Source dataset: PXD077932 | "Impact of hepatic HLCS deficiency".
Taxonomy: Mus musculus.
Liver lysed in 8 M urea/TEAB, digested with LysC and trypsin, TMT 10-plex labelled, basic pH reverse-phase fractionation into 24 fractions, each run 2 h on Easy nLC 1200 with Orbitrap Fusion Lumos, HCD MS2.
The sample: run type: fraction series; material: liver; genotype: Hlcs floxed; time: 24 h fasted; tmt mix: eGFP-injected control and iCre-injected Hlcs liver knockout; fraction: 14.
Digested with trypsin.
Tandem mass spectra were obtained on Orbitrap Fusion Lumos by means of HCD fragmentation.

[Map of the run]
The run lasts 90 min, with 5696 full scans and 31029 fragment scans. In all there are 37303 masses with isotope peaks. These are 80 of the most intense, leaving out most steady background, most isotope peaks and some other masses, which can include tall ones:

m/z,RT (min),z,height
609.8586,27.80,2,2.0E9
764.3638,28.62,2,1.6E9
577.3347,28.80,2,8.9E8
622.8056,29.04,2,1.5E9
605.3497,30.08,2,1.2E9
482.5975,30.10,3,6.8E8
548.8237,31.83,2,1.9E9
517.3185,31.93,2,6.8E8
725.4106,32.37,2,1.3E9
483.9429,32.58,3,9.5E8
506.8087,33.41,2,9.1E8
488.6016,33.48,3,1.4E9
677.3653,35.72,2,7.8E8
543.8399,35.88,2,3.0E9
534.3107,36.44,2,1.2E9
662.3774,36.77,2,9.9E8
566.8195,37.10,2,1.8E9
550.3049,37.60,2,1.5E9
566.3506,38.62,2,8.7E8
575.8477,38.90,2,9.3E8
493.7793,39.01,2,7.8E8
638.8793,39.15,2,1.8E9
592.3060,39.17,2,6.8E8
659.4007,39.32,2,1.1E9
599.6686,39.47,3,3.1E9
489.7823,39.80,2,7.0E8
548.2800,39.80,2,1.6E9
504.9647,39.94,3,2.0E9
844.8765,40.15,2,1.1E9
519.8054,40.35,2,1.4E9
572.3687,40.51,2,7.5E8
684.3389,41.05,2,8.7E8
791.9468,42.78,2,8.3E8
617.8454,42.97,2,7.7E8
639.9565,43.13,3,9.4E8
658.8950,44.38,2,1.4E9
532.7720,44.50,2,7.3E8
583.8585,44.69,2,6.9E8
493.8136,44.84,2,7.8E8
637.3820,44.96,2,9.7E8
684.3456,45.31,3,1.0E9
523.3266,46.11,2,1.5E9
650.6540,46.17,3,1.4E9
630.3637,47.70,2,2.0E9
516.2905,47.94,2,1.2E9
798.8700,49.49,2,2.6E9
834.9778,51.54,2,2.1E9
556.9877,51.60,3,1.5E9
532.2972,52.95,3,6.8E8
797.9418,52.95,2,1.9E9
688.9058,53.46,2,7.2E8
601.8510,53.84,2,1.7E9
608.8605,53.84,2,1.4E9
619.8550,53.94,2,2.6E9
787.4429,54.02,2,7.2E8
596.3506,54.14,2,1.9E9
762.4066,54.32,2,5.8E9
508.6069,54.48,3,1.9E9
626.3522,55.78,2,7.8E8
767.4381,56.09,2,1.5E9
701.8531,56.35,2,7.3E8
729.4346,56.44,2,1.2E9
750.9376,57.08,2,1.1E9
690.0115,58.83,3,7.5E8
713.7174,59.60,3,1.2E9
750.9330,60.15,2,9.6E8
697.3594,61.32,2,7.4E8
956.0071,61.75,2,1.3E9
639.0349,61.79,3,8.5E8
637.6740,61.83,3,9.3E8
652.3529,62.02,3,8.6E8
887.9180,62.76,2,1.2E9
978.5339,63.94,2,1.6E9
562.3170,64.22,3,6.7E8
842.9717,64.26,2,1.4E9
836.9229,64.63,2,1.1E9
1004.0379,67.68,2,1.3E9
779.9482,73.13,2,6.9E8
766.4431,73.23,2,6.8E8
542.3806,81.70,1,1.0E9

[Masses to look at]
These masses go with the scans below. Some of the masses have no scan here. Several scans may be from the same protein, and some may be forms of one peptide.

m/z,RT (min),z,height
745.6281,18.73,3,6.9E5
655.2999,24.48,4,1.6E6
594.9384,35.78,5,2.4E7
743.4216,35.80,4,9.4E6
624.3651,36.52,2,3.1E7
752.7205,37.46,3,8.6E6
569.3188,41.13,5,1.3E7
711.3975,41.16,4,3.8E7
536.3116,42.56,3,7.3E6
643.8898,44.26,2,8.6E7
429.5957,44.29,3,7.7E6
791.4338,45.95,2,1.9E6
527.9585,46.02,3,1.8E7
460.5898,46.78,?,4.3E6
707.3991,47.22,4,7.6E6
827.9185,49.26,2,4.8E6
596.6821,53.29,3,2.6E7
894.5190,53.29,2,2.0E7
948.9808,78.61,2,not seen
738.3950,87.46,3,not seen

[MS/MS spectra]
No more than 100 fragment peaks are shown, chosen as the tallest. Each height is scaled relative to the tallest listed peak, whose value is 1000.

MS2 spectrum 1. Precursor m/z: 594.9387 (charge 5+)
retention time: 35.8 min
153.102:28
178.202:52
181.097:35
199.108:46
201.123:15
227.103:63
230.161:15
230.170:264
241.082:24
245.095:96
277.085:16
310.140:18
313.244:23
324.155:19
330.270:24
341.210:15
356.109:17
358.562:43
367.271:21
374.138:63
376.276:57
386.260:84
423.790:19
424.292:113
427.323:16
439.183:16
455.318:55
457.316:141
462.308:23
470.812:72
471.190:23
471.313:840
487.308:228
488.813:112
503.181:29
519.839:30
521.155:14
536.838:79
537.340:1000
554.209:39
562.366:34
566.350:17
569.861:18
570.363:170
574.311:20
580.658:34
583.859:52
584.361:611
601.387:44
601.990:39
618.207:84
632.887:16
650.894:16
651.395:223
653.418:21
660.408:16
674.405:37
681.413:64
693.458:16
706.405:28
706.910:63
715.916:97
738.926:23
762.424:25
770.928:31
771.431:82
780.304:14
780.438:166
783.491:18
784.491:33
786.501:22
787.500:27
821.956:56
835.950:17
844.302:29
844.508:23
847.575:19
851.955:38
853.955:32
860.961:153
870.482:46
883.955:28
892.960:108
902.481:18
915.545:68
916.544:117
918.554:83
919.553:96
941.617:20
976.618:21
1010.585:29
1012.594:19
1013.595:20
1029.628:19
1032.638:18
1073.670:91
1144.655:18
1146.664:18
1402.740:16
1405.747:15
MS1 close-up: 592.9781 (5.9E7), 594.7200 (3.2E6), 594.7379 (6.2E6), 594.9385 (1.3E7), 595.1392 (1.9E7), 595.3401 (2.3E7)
Candidate peptides:
1) K(+229.16)EPK(+229.16)PEPM(+15.99)EEDLPENK(+229.16)K(+229.16) 0.98
Source protein: Stress-induced-phosphoprotein 1 (Stip1, Q60864)
Peaks accounted for: {"376.276": "y1+", "367.271": "y2++", "847.575": "y3+", "424.292": "y3++", "976.618": "y4+", "488.813": "y4++", "1073.670": "y5+", "537.340": "y5++", "358.562": "y5+++", "651.395": "y7++", "715.916": "y8++", "780.438": "y9++", "853.955": "y10++", "902.481": "y11++", "601.990": "y11+++", "487.308": "b2+", "584.361": "b3+", "941.617": "b4+", "471.313": "b4++", "519.839": "b5++", "632.887": "b7++", "706.405": "b8++", "770.928": "b9++", "892.960": "b11++", "706.910": "y8-H2O++", "771.431": "y9-H2O++", "821.956": "y10-CH4SO++", "870.482": "y11-CH4SO++", "566.350": "b3-H2O+", "462.308": "b4-H2O++", "883.955": "b11-H2O++", "330.270": "a1+", "199.108": "internal-EP-CO", "227.103": "internal-EP", "245.095": "internal-PM(+15.99)", "277.085": "internal-M(+15.99)E", "324.155": "internal-PEP", "374.138": "internal-EPM(+15.99)", "427.323": "internal-PK(+229.16)-CO", "455.318": "internal-PK(+229.16)", "471.190": "internal-PEPM(+15.99)", "503.181": "internal-EPM(+15.99)E", "521.155": "internal-M(+15.99)EED", "618.207": "internal-PM(+15.99)EED", "681.413": "internal-EPK(+229.16)P", "230.170": "cleaved tag"}

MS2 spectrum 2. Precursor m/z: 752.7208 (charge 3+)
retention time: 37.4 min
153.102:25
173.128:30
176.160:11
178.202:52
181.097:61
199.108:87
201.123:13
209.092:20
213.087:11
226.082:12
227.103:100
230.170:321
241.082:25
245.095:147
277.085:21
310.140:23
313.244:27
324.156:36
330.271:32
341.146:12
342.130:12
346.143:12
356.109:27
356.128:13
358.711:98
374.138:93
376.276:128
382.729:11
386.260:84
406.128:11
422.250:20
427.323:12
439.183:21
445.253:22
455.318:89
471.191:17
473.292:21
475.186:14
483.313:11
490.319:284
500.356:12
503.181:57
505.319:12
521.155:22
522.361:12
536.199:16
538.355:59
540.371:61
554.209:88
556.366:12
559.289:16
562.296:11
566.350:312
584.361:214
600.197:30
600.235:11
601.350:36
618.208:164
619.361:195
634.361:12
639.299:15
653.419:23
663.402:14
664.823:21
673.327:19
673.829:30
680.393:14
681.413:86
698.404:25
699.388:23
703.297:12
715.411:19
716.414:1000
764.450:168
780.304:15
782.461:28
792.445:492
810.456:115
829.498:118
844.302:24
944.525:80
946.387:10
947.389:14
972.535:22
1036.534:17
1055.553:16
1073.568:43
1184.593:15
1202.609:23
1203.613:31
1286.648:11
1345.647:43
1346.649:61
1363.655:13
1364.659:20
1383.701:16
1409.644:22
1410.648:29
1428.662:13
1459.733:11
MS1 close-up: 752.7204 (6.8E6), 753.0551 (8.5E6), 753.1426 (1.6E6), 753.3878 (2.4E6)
Candidate peptides:
1) EPK(+229.16)PEPM(+15.99)EEDLPENK(+229.16) 0.95
Source protein: Stress-induced-phosphoprotein 1 (Stip1, Q60864)
Peaks accounted for: {"376.276": "y1+", "490.319": "y2+", "619.361": "y3+", "716.414": "y4+", "358.711": "y4++", "829.498": "y5+", "944.525": "y6+", "1073.568": "y7+", "1202.609": "y8+", "227.103": "b2+", "584.361": "b3+", "681.413": "b4+", "810.456": "b5+", "473.292": "y2-NH3+", "601.350": "y3-H2O+", "698.404": "y4-H2O+", "699.388": "y4-NH3+", "1055.553": "y7-H2O+", "1184.593": "y8-H2O+", "209.092": "b2-H2O+", "566.350": "b3-H2O+", "663.402": "b4-H2O+", "792.445": "b5-H2O+", "445.253": "b6-H2O++", "1036.534": "b7-H2O+", "1363.655": "b10-CH4SO+", "1409.644": "b10-H2O+", "199.108": "a2+", "556.366": "a3+", "653.419": "a4+", "782.461": "a5+", "245.095": "internal-PM(+15.99)", "277.085": "internal-M(+15.99)E", "324.156": "internal-PEP", "341.146": "internal-PEN", "356.128": "internal-EPM(+15.99)-H2O", "374.138": "internal-EPM(+15.99)", "406.128": "internal-M(+15.99)EE", "427.323": "internal-PK(+229.16)-CO", "455.318": "internal-PK(+229.16)", "471.191": "internal-PEPM(+15.99)", "503.181": "internal-EPM(+15.99)E", "521.155": "internal-M(+15.99)EED", "600.235": "internal-PEPM(+15.99)E", "618.208": "internal-PM(+15.99)EED", "230.170": "cleaved tag", "1203.613": "y8+ iso1", "1364.659": "b10-CH4SO+ iso1", "1410.648": "b10-H2O+ iso1"}

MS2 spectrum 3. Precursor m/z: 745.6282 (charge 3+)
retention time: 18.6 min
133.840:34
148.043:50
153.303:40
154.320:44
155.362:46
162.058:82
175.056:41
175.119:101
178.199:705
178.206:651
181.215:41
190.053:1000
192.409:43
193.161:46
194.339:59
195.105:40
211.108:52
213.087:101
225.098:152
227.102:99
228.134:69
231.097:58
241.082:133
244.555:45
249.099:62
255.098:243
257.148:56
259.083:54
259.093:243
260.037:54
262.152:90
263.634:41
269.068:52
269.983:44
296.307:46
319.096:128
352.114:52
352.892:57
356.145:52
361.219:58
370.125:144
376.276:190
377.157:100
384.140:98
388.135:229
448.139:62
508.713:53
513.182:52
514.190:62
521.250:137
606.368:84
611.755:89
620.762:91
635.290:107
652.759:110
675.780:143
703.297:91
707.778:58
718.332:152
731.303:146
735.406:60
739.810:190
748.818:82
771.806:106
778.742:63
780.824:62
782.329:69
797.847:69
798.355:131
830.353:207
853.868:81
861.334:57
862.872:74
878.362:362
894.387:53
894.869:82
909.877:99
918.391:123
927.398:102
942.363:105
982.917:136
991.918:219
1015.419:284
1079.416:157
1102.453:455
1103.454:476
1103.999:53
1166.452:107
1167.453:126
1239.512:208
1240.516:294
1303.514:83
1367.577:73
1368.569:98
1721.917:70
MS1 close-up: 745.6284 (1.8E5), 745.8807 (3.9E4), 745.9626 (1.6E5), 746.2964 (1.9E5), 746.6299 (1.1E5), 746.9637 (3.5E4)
Candidate peptides:
1) (+42.01)-M(+15.99)EEEVQQHSHC(+57.02)M(+15.99)NC(+57.02)VSR 0.99
Source protein: F-box only protein 30 (Fbxo30, Q8BJL1)
Peaks accounted for: {"175.119": "y1+", "262.152": "y2+", "361.219": "y3+", "521.250": "y4+", "635.290": "y5+", "782.329": "y6+", "942.363": "y7+", "1079.416": "y8+", "1166.452": "y9+", "1303.514": "y10+", "190.053": "b1+", "319.096": "b2+", "448.139": "b3+", "718.332": "y6-CH4SO+", "878.362": "y7-CH4SO+", "1015.419": "y8-CH4SO+", "1102.453": "y9-CH4SO+", "1239.512": "y10-CH4SO+", "1367.577": "y11-CH4SO+", "707.778": "y11-NH3++", "771.806": "y12-NH3++", "255.098": "b2-CH4SO+", "384.140": "b3-CH4SO+", "513.182": "b4-CH4SO+", "162.058": "a1+", "370.125": "internal-EEE-H2O", "388.135": "internal-EEE", "1103.454": "y9-CH4SO+ iso1", "1167.453": "y9+ iso1", "1240.516": "y10-CH4SO+ iso1", "1368.569": "y11-CH4SO+ iso1"}

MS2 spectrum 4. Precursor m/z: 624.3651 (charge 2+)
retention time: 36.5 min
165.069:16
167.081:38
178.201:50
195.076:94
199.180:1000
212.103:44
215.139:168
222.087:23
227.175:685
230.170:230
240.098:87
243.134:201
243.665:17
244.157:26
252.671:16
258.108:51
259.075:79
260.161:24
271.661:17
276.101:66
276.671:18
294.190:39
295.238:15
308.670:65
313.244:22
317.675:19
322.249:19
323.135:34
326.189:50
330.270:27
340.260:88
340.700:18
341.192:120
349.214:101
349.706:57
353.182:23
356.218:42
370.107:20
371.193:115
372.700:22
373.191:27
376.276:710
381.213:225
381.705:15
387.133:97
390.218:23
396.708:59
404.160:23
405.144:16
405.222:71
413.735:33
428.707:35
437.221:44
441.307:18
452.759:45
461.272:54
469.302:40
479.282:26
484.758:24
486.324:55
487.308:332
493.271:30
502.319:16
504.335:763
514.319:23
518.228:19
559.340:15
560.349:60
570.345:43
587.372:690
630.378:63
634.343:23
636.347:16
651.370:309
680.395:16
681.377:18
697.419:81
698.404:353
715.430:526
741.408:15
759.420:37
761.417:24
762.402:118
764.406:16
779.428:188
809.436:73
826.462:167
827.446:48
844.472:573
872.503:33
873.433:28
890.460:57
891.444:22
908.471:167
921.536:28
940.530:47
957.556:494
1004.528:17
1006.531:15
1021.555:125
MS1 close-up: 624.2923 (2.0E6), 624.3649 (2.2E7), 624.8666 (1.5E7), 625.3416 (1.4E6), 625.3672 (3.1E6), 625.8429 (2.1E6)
Candidate peptides:
1) LILEQM(+15.99)QK(+229.16) 0.99
Source protein: Stress-induced-phosphoprotein 1 (Stip1, Q60864)
Peaks accounted for: {"376.276": "y1+", "504.335": "y2+", "651.370": "y3+", "779.428": "y4+", "390.218": "y4++", "908.471": "y5+", "1021.555": "y6+", "227.175": "b2+", "340.260": "b3+", "469.302": "b4+", "486.324": "y2-H2O+", "487.308": "y2-NH3+", "587.372": "y3-CH4SO+", "634.343": "y3-NH3+", "715.430": "y4-CH4SO+", "761.417": "y4-H2O+", "762.402": "y4-NH3+", "381.705": "y4-NH3++", "844.472": "y5-CH4SO+", "890.460": "y5-H2O+", "891.444": "y5-NH3+", "957.556": "y6-CH4SO+", "1004.528": "y6-NH3+", "322.249": "b3-H2O+", "680.395": "b6-CH4SO+", "199.180": "a2+", "441.307": "a4+", "215.139": "internal-LE-CO", "240.098": "internal-EQ-H2O", "243.134": "internal-LE", "258.108": "internal-EQ", "276.101": "internal-QM(+15.99)", "353.182": "internal-LEQ-H2O", "356.218": "internal-ILE", "371.193": "internal-LEQ", "387.133": "internal-EQM(+15.99)-H2O", "404.160": "internal-QM(+15.99)Q", "405.144": "internal-EQM(+15.99)", "518.228": "internal-LEQM(+15.99)", "230.170": "cleaved tag"}

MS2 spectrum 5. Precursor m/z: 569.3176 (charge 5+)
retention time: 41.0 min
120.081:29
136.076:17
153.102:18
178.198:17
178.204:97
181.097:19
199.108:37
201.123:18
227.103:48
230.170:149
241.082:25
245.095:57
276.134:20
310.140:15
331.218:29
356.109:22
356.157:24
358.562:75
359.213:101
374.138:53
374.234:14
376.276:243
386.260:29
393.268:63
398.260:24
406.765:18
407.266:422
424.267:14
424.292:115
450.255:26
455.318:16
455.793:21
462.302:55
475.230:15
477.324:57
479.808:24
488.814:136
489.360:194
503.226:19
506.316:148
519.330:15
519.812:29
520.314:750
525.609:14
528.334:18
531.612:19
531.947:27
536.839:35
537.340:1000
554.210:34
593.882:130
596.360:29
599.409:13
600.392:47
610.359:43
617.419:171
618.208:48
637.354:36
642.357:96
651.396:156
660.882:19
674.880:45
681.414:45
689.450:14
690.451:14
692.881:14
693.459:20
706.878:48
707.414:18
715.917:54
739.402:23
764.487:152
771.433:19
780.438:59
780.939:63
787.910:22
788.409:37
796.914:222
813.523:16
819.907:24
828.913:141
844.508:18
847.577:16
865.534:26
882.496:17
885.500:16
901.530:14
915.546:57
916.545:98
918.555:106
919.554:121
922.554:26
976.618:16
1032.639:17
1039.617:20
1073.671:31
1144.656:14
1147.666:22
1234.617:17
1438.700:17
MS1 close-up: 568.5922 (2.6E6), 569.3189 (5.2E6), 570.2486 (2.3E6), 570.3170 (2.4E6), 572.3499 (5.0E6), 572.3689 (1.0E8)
Relative to scan 1, the neutral mass is about 128.11 Da lighter. Recurring here: scan 1's y4+, y4++, y5+, y5++, y5+++, y7++, y8++ and y9++. Moved by the same mass, divided by the ion's charge: that scan's b4+ to 813.523 (b3+ here), b4++ to 407.266 (b3++ here), b5++ to 455.793 (b4++ here), b8++ to 642.357 (b7++ here), b9++ to 706.878 (b8++ here).
Candidate peptides:
1) (+229.16)-EPK(+229.16)PEPM(+15.99)EEDLPENK(+229.16)K(+229.16) 0.99
Source protein: Stress-induced-phosphoprotein 1 (Stip1, Q60864)
Peaks accounted for: {"376.276": "y1+", "847.577": "y3+", "424.292": "y3++", "976.618": "y4+", "488.814": "y4++", "1073.671": "y5+", "537.340": "y5++", "358.562": "y5+++", "593.882": "y6++", "651.396": "y7++", "715.917": "y8++", "780.438": "y9++", "359.213": "b1+", "813.523": "b3+", "407.266": "b3++", "455.793": "b4++", "1039.617": "b5+", "520.314": "b5++", "642.357": "b7++", "706.878": "b8++", "828.913": "b10++", "479.808": "y4-H2O++", "528.334": "y5-H2O++", "771.433": "y9-H2O++", "398.260": "b3-H2O++", "819.907": "b10-H2O++", "331.218": "a1+", "199.108": "internal-PE-CO", "227.103": "internal-PE", "245.095": "internal-PM(+15.99)", "374.138": "internal-EPM(+15.99)", "455.318": "internal-PK(+229.16)", "618.208": "internal-PM(+15.99)EED", "681.414": "internal-PK(+229.16)PE", "230.170": "cleaved tag", "780.939": "y9++ iso1"}

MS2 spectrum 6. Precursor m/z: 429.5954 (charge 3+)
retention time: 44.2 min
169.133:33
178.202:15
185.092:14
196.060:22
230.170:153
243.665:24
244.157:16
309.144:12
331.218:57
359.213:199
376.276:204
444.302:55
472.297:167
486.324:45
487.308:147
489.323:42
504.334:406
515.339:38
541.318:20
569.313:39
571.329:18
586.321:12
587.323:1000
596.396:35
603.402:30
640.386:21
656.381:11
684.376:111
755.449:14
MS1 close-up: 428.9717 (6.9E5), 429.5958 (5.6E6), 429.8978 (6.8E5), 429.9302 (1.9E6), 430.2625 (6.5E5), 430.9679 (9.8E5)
Candidate peptides:
1) (+229.16)-ELDPVQK(+229.16) 0.99
Source protein: ATP synthase peripheral stalk subunit F6, mitochondrial (Atp5pf, P97450)
Peaks accounted for: {"376.276": "y1+", "504.334": "y2+", "603.402": "y3+", "359.213": "b1+", "472.297": "b2+", "587.323": "b3+", "684.376": "b4+", "486.324": "y2-H2O+", "487.308": "y2-NH3+", "244.157": "y2-NH3++", "569.313": "b3-H2O+", "331.218": "a1+", "444.302": "a2+", "656.381": "a4+", "230.170": "cleaved tag"}

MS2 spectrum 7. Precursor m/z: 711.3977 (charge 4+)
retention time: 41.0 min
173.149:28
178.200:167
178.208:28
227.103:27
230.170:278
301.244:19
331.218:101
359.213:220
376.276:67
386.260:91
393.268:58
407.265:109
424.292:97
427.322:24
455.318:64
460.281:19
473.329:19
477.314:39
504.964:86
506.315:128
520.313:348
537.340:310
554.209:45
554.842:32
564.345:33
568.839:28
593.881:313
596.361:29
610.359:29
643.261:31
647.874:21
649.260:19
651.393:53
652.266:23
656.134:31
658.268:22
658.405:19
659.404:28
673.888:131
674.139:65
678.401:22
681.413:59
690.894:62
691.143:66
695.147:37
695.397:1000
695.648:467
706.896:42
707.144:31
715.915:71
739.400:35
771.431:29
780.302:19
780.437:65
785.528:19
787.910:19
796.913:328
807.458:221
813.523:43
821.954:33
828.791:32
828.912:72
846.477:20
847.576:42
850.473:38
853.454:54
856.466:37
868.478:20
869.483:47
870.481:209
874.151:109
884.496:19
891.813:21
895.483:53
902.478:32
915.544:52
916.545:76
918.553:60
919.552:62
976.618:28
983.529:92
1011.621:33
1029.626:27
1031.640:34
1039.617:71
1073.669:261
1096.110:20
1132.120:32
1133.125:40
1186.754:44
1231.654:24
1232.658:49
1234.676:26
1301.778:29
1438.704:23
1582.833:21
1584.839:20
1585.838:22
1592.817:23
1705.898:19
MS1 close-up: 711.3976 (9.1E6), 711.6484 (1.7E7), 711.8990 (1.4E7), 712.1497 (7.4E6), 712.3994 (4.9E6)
The same neutral mass as scan 5, in a different charge state and at about the same time. The peaks in common include scan 5's y3++, y4+, y5+, y5++, y6++, y7++, y8++ and y9++.
Candidate peptides:
1) (+229.16)-EPK(+229.16)PEPM(+15.99)EEDLPENK(+229.16)K(+229.16) 0.99
Source protein: Stress-induced-phosphoprotein 1 (Stip1, Q60864)
Peaks accounted for: {"376.276": "y1+", "847.576": "y3+", "424.292": "y3++", "976.618": "y4+", "1073.669": "y5+", "537.340": "y5++", "1186.754": "y6+", "593.881": "y6++", "1301.778": "y7+", "651.393": "y7++", "715.915": "y8++", "780.437": "y9++", "902.478": "y11++", "828.791": "y15+++", "359.213": "b1+", "813.523": "b3+", "407.265": "b3++", "1039.617": "b5+", "520.313": "b5++", "568.839": "b6++", "828.912": "b10++", "771.431": "y9-H2O++", "870.481": "y11-CH4SO++", "1592.817": "b10-CH4SO+", "1705.898": "b11-CH4SO+", "331.218": "a1+", "785.528": "a3+", "1011.621": "a5+", "695.397": "p-CH4SO++++", "706.896": "p-H2O++++", "707.144": "p-NH3++++", "681.413": "internal-PK(+229.16)PE", "230.170": "cleaved tag", "695.648": "p-CH4SO++++ iso1"}

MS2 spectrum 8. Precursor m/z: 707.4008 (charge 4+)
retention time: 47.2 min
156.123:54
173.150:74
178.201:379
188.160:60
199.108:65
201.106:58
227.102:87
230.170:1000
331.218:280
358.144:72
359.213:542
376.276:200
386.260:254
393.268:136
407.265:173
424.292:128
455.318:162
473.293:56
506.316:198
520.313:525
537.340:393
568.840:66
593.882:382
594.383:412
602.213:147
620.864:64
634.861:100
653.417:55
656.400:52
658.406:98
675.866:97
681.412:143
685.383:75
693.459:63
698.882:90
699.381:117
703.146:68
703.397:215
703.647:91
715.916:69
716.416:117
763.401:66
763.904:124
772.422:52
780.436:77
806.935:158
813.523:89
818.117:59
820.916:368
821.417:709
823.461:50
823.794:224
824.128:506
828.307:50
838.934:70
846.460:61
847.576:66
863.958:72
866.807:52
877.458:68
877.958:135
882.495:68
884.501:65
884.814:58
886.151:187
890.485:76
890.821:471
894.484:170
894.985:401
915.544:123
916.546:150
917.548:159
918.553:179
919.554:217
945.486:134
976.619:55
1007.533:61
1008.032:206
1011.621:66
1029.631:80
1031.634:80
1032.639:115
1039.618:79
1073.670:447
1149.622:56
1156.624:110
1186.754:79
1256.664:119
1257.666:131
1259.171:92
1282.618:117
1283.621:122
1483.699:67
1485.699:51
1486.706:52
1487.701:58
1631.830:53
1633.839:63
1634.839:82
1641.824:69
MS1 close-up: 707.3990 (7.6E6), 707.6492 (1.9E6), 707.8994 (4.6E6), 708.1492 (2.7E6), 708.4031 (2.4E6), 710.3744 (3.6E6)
Relative to scan 5, this peptide measures about 15.98 Da lighter. Shared peaks include scan 5's y3+, y3++, y4+, y5+, y5++, y6++, y8++ and y9++. Moved by the same mass, divided by the ion's charge: that scan's b8++ to 698.882, b10++ to 820.916.
Candidate peptides:
1) (+229.16)-EPK(+229.16)PEPMEEDLPENK(+229.16)K(+229.16) 0.99
Source protein: Stress-induced-phosphoprotein 1 (Stip1, Q60864)
Peaks accounted for: {"376.276": "y1+", "847.576": "y3+", "424.292": "y3++", "976.619": "y4+", "1073.670": "y5+", "537.340": "y5++", "1186.754": "y6+", "593.882": "y6++", "715.916": "y8++", "780.436": "y9++", "894.484": "y11++", "1007.533": "y13++", "823.461": "y15+++", "359.213": "b1+", "813.523": "b3+", "407.265": "b3++", "1039.618": "b5+", "520.313": "b5++", "568.840": "b6++", "698.882": "b8++", "763.401": "b9++", "820.916": "b10++", "877.458": "b11++", "331.218": "a1+", "1011.621": "a5+", "703.146": "p-NH3++++", "358.144": "internal-EPM", "602.213": "internal-PMEED", "681.412": "internal-PK(+229.16)PE", "230.170": "cleaved tag", "594.383": "y6++ iso1", "699.381": "b8++ iso1", "703.397": "p-NH3++++ iso1", "703.647": "p-NH3++++ iso2", "716.416": "y8++ iso1", "821.417": "b10++ iso1", "877.958": "b11++ iso1"}

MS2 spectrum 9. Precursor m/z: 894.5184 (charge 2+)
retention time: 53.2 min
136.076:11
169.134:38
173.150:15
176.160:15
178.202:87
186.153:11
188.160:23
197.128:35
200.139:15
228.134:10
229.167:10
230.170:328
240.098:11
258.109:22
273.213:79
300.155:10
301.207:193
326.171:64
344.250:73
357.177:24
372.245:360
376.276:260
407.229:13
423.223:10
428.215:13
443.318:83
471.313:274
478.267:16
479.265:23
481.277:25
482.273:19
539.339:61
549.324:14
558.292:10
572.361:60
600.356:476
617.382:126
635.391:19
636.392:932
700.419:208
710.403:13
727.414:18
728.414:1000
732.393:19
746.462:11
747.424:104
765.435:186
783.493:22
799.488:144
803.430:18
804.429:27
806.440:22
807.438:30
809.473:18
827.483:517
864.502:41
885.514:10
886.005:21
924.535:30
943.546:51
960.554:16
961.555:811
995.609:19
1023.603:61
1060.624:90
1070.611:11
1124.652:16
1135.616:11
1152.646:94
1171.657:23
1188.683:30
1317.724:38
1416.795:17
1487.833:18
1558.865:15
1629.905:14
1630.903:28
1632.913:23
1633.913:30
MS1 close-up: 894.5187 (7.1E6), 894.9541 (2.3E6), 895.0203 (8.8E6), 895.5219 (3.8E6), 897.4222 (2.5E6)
Candidate peptides:
1) (+229.16)-AAVEQVPVEPYK(+229.16) 0.99
Source protein: 2-oxoisovalerate dehydrogenase subunit beta, mitochondrial (Bckdhb, Q6P3A8)
Peaks accounted for: {"376.276": "y1+", "539.339": "y2+", "636.392": "y3+", "765.435": "y4+", "864.502": "y5+", "961.555": "y6+", "481.277": "y6++", "1060.624": "y7+", "1188.683": "y8+", "1317.724": "y9+", "1416.795": "y10+", "1487.833": "y11+", "301.207": "b1+", "372.245": "b2+", "471.313": "b3+", "600.356": "b4+", "728.414": "b5+", "827.483": "b6+", "924.535": "b7+", "1023.603": "b8+", "1152.646": "b9+", "747.424": "y4-H2O+", "943.546": "y6-H2O+", "1171.657": "y8-NH3+", "710.403": "b5-H2O+", "809.473": "b6-H2O+", "1135.616": "b9-NH3+", "273.213": "a1+", "344.250": "a2+", "443.318": "a3+", "572.361": "a4+", "700.419": "a5+", "799.488": "a6+", "995.609": "a8+", "1124.652": "a9+", "885.514": "p-H2O++", "886.005": "p-NH3++", "169.134": "internal-VP-CO", "197.128": "internal-VP", "200.139": "internal-QV-CO", "228.134": "internal-QV", "240.098": "internal-EQ-H2O", "258.109": "internal-EQ", "300.155": "internal-AVE", "326.171": "internal-PVE", "357.177": "internal-VEQ", "423.223": "internal-PVEP", "428.215": "internal-AVEQ", "136.076": "imm. Y", "230.170": "cleaved tag"}

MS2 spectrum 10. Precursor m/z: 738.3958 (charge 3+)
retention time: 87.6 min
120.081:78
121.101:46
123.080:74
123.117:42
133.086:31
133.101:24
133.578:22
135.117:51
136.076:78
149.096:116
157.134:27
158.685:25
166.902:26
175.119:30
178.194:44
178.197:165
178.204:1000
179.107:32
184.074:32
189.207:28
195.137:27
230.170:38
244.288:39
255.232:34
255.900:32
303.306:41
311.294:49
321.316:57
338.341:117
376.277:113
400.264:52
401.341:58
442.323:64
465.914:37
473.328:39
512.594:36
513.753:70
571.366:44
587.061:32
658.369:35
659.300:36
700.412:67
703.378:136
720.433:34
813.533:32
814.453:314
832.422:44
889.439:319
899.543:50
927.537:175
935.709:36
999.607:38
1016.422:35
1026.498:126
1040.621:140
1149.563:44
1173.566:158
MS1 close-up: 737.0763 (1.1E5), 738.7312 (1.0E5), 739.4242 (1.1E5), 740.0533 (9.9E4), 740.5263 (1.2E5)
Candidate peptides:
1) (+229.16)-LVEENLLFHGEASEQLR 0.99
Source protein: Hexokinase-4 (Gck, P52792)
Peaks accounted for: {"175.119": "y1+", "703.378": "y6+", "832.422": "y7+", "889.439": "y8+", "1026.498": "y9+", "513.753": "y9++", "1173.566": "y10+", "442.323": "b2+", "571.366": "b3+", "700.412": "b4+", "814.453": "b5+", "927.537": "b6+", "1040.621": "b7+", "899.543": "a6+", "120.081": "imm. F", "230.170": "cleaved tag"}

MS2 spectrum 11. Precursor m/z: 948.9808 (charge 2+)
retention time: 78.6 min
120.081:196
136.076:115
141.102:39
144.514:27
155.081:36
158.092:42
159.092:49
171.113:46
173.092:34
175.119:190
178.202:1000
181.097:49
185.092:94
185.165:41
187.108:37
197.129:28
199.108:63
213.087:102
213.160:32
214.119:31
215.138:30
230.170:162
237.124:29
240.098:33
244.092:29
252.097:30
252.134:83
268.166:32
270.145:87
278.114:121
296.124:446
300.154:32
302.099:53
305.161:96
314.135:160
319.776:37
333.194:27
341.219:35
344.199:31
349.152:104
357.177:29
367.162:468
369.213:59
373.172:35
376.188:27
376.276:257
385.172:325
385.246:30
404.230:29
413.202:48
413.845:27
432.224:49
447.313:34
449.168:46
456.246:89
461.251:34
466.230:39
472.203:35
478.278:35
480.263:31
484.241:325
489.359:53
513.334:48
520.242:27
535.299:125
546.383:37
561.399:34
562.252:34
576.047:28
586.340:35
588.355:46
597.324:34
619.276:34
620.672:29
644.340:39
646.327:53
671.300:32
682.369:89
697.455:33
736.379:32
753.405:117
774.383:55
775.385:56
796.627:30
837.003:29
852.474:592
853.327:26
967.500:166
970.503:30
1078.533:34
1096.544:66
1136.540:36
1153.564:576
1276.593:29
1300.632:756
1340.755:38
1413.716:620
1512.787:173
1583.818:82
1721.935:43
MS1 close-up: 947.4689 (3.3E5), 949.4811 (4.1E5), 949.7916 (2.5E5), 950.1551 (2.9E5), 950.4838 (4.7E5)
Candidate peptides:
1) DPTAVIFGEDVAFGGVFR 0.99
Source protein: 2-oxoisovalerate dehydrogenase subunit beta, mitochondrial (Bckdhb, Q6P3A8)
Peaks accounted for: {"175.119": "y1+", "478.278": "y4+", "535.299": "y5+", "682.369": "y6+", "753.405": "y7+", "852.474": "y8+", "967.500": "y9+", "1096.544": "y10+", "1153.564": "y11+", "1300.632": "y12+", "1413.716": "y13+", "1512.787": "y14+", "1583.818": "y15+", "213.087": "b2+", "314.135": "b3+", "385.172": "b4+", "484.241": "b5+", "597.324": "b6+", "158.092": "y1-NH3+", "305.161": "y2-NH3+", "404.230": "y3-NH3+", "461.251": "y4-NH3+", "736.379": "y7-NH3+", "1078.533": "y10-H2O+", "1136.540": "y11-NH3+", "296.124": "b3-H2O+", "367.162": "b4-H2O+", "466.230": "b5-H2O+", "185.092": "a2+", "357.177": "a4+", "456.246": "a5+", "155.081": "internal-TA-H2O", "171.113": "internal-AV", "173.092": "internal-TA", "181.097": "internal-PT-H2O", "185.165": "internal-VI-CO", "199.108": "internal-PT", "213.160": "internal-VI", "214.119": "internal-GGV", "252.134": "internal-PTA-H2O", "270.145": "internal-PTA", "302.099": "internal-GED", "369.213": "internal-PTAV", "385.246": "internal-TAVI", "449.168": "internal-FGED", "120.081": "imm. F"}

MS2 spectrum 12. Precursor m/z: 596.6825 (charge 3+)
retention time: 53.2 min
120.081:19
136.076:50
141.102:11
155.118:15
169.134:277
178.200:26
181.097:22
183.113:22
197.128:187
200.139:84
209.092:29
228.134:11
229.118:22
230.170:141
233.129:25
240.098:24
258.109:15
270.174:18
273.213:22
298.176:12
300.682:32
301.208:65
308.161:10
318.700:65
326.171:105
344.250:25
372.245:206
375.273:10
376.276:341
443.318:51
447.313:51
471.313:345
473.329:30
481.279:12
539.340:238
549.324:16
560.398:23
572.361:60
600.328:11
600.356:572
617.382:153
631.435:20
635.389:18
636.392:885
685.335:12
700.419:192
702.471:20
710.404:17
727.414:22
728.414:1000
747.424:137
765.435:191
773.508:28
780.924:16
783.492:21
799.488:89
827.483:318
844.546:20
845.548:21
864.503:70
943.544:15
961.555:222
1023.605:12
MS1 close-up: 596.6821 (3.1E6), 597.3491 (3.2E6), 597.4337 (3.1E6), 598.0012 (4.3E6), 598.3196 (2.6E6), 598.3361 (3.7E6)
The same neutral mass as scan 9, in a different charge state and at about the same time. Shared peaks include scan 9's b8+, y1+, y2+, y3+, y4+, y5+, y6+ and y6++.
Candidate peptides:
1) (+229.16)-AAVEQVPVEPYK(+229.16) 0.99
Source protein: 2-oxoisovalerate dehydrogenase subunit beta, mitochondrial (Bckdhb, Q6P3A8)
Peaks accounted for: {"376.276": "y1+", "539.340": "y2+", "270.174": "y2++", "636.392": "y3+", "318.700": "y3++", "765.435": "y4+", "864.503": "y5+", "961.555": "y6+", "481.279": "y6++", "301.208": "b1+", "372.245": "b2+", "471.313": "b3+", "600.356": "b4+", "728.414": "b5+", "827.483": "b6+", "1023.605": "b8+", "747.424": "y4-H2O+", "943.544": "y6-H2O+", "710.404": "b5-H2O+", "273.213": "a1+", "344.250": "a2+", "443.318": "a3+", "572.361": "a4+", "700.419": "a5+", "799.488": "a6+", "169.134": "internal-VP-CO", "197.128": "internal-VP", "200.139": "internal-QV-CO", "228.134": "internal-QV", "229.118": "internal-VE", "240.098": "internal-EQ-H2O", "258.109": "internal-EQ", "308.161": "internal-PVE-H2O", "326.171": "internal-PVE", "136.076": "imm. Y", "230.170": "cleaved tag"}

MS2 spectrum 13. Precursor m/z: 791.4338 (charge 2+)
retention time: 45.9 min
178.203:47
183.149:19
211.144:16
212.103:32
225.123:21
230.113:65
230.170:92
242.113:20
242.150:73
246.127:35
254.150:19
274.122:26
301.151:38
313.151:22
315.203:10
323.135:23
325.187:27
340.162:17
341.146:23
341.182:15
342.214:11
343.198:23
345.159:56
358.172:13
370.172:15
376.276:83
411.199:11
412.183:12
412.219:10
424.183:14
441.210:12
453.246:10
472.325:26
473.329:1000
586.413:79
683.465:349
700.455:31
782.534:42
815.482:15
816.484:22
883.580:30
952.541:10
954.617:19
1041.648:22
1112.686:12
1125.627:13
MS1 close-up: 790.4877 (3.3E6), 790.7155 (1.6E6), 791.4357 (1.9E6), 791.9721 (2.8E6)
Candidate peptides:
1) C(+57.02)LALATHDNPLK(+229.16) 0.85
Source protein: Sarcoplasmic/endoplasmic reticulum calcium ATPase 2 (Atp2a2, O55143)
Peaks accounted for: {"376.276": "y1+", "586.413": "y3+", "700.455": "y4+", "815.482": "y5+", "952.541": "y6+", "274.122": "b2+", "345.159": "b3+", "246.127": "a2+", "230.170": "cleaved tag"}

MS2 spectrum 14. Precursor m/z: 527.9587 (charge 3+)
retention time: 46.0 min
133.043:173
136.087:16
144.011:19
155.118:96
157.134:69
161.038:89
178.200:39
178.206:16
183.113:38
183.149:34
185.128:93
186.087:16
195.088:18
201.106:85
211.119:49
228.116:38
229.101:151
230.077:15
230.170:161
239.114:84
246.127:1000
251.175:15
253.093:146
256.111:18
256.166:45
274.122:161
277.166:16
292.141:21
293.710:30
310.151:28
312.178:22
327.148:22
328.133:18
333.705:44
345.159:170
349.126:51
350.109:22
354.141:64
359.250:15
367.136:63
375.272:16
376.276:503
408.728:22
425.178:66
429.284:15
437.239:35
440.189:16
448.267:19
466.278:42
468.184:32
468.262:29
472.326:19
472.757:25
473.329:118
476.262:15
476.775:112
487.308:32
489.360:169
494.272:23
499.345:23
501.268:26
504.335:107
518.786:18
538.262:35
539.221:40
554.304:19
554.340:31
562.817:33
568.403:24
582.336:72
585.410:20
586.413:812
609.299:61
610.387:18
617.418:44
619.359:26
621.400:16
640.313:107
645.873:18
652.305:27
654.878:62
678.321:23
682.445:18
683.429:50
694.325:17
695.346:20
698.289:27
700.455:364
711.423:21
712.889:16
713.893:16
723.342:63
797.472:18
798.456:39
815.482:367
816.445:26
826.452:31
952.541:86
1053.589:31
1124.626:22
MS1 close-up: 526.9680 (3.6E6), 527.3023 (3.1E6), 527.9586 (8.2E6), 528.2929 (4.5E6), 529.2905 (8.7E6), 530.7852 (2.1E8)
The same neutral mass as scan 13, in a different charge state and at about the same time. Recurring here: that scan's b2+, b3+, y1+, y3+, y4+, y5+ and y6+.
Candidate peptides:
1) C(+57.02)LALATHDNPLK(+229.16) 0.99
Source protein: Sarcoplasmic/endoplasmic reticulum calcium ATPase 2 (Atp2a2, O55143)
Peaks accounted for: {"376.276": "y1+", "489.360": "y2+", "586.413": "y3+", "293.710": "y3++", "700.455": "y4+", "815.482": "y5+", "952.541": "y6+", "476.775": "y6++", "1053.589": "y7+", "1124.626": "y8+", "562.817": "y8++", "619.359": "y9++", "654.878": "y10++", "711.423": "y11++", "274.122": "b2+", "345.159": "b3+", "359.250": "y1-NH3+", "568.403": "y3-H2O+", "682.445": "y4-H2O+", "683.429": "y4-NH3+", "797.472": "y5-H2O+", "798.456": "y5-NH3+", "468.262": "y6-NH3++", "518.786": "y7-NH3++", "554.304": "y8-NH3++", "645.873": "y10-H2O++", "256.111": "b2-H2O+", "327.148": "b3-H2O+", "133.043": "a1+", "246.127": "a2+", "157.134": "internal-LA-CO", "185.128": "internal-LA", "211.119": "internal-TH-CO", "230.077": "internal-DN", "239.114": "internal-TH", "253.093": "internal-HD", "256.166": "internal-ALA", "292.141": "internal-ATH-H2O", "310.151": "internal-ATH", "354.141": "internal-THD", "367.136": "internal-HDN", "425.178": "internal-ATHD", "468.184": "internal-THDN", "230.170": "cleaved tag"}

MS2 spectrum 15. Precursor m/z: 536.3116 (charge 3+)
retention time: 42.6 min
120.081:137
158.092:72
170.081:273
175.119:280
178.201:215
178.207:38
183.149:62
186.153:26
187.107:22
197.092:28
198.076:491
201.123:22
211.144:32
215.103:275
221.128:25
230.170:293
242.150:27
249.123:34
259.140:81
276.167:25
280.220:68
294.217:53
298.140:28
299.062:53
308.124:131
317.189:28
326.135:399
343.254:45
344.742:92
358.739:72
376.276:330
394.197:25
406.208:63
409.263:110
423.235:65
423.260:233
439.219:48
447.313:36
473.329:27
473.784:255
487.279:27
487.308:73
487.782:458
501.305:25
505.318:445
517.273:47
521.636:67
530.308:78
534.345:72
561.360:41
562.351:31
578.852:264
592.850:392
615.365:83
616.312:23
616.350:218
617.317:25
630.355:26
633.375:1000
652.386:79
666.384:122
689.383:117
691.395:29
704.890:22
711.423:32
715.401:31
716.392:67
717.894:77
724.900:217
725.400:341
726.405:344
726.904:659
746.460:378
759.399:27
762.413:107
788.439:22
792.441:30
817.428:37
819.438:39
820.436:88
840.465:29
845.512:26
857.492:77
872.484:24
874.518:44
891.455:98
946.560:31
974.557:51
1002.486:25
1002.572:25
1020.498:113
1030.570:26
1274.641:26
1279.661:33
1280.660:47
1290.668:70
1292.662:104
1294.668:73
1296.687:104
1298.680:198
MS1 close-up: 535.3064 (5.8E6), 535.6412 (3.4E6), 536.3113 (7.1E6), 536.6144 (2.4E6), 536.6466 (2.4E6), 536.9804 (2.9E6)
Candidate peptides:
1) (+229.16)-K(+229.16)EEEPIFTR 0.99
Source protein: Protein PRRC2C (Prrc2c, Q3TLH4)
Peaks accounted for: {"175.119": "y1+", "276.167": "y2+", "423.235": "y3+", "633.375": "y5+", "317.189": "y5++", "762.413": "y6+", "891.455": "y7+", "1020.498": "y8+", "294.217": "b1++", "358.739": "b2++", "845.512": "b3+", "423.260": "b3++", "974.557": "b4+", "487.782": "b4++", "592.850": "b6++", "666.384": "b7++", "158.092": "y1-NH3+", "259.140": "y2-NH3+", "406.208": "y3-NH3+", "615.365": "y5-H2O+", "616.350": "y5-NH3+", "1002.486": "y8-H2O+", "946.560": "a4+", "530.308": "p-H2O+++", "120.081": "imm. F", "230.170": "cleaved tag"}

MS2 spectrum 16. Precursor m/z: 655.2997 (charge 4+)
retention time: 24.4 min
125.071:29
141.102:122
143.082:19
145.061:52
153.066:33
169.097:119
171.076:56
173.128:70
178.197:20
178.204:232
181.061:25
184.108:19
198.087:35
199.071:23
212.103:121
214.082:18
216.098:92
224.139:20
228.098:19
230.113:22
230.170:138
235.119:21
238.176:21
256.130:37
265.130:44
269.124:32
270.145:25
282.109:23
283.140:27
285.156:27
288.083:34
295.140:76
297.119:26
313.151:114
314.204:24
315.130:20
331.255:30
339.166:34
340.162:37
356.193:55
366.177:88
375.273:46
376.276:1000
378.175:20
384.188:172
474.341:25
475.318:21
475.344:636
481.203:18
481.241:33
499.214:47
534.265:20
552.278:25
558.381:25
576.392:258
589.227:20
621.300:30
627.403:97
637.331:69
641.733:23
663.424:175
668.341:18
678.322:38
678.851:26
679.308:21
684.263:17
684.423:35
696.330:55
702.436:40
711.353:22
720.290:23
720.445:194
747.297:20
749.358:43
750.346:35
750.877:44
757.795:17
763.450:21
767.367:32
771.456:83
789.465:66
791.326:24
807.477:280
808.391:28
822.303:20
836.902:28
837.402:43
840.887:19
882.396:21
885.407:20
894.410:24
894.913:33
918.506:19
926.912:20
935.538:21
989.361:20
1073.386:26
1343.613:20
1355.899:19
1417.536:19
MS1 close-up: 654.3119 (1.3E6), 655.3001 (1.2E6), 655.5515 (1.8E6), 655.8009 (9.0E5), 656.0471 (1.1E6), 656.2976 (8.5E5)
Candidate peptides: not identified

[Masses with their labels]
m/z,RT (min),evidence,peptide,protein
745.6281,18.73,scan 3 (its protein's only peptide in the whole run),(+42.01)-M(+15.99)EEEVQQHSHC(+57.02)M(+15.99)NC(+57.02)VSR,Fbxo30 (rests on one peptide)
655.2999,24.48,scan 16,unknown,-
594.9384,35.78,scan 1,K(+229.16)EPK(+229.16)PEPM(+15.99)EEDLPENK(+229.16)K(+229.16),Stip1
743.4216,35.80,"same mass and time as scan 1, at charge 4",K(+229.16)EPK(+229.16)PEPM(+15.99)EEDLPENK(+229.16)K(+229.16),Stip1
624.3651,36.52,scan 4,LILEQM(+15.99)QK(+229.16),Stip1
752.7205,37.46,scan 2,EPK(+229.16)PEPM(+15.99)EEDLPENK(+229.16),Stip1
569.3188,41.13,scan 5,(+229.16)-EPK(+229.16)PEPM(+15.99)EEDLPENK(+229.16)K(+229.16),Stip1
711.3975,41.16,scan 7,(+229.16)-EPK(+229.16)PEPM(+15.99)EEDLPENK(+229.16)K(+229.16),Stip1
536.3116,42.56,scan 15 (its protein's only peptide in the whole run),(+229.16)-K(+229.16)EEEPIFTR,Prrc2c (rests on one peptide)
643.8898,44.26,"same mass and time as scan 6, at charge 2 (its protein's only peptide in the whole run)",(+229.16)-ELDPVQK(+229.16),Atp5pf (rests on one peptide)
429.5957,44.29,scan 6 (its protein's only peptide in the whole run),(+229.16)-ELDPVQK(+229.16),Atp5pf (rests on one peptide)
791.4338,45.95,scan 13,C(+57.02)LALATHDNPLK(+229.16),Atp2a2
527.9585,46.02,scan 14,C(+57.02)LALATHDNPLK(+229.16),Atp2a2
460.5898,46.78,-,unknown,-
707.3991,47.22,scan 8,(+229.16)-EPK(+229.16)PEPMEEDLPENK(+229.16)K(+229.16),Stip1
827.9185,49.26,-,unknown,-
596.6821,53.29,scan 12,(+229.16)-AAVEQVPVEPYK(+229.16),Bckdhb
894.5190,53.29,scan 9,(+229.16)-AAVEQVPVEPYK(+229.16),Bckdhb
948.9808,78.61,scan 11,DPTAVIFGEDVAFGGVFR,Bckdhb
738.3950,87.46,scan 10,(+229.16)-LVEENLLFHGEASEQLR,Gck

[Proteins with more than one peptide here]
- Scans 1, 2, 4, 5, 7 and 8: 4 peptides of Stress-induced-phosphoprotein 1 (Stip1, Q60864). These scans cover residues 207-223 and 506-513 of its 543 residues.
- Scans 9, 11 and 12: 2 peptides of 2-oxoisovalerate dehydrogenase subunit beta, mitochondrial (Bckdhb, Q6P3A8). These scans cover residues 86-103 and 244-255 of its 390 residues.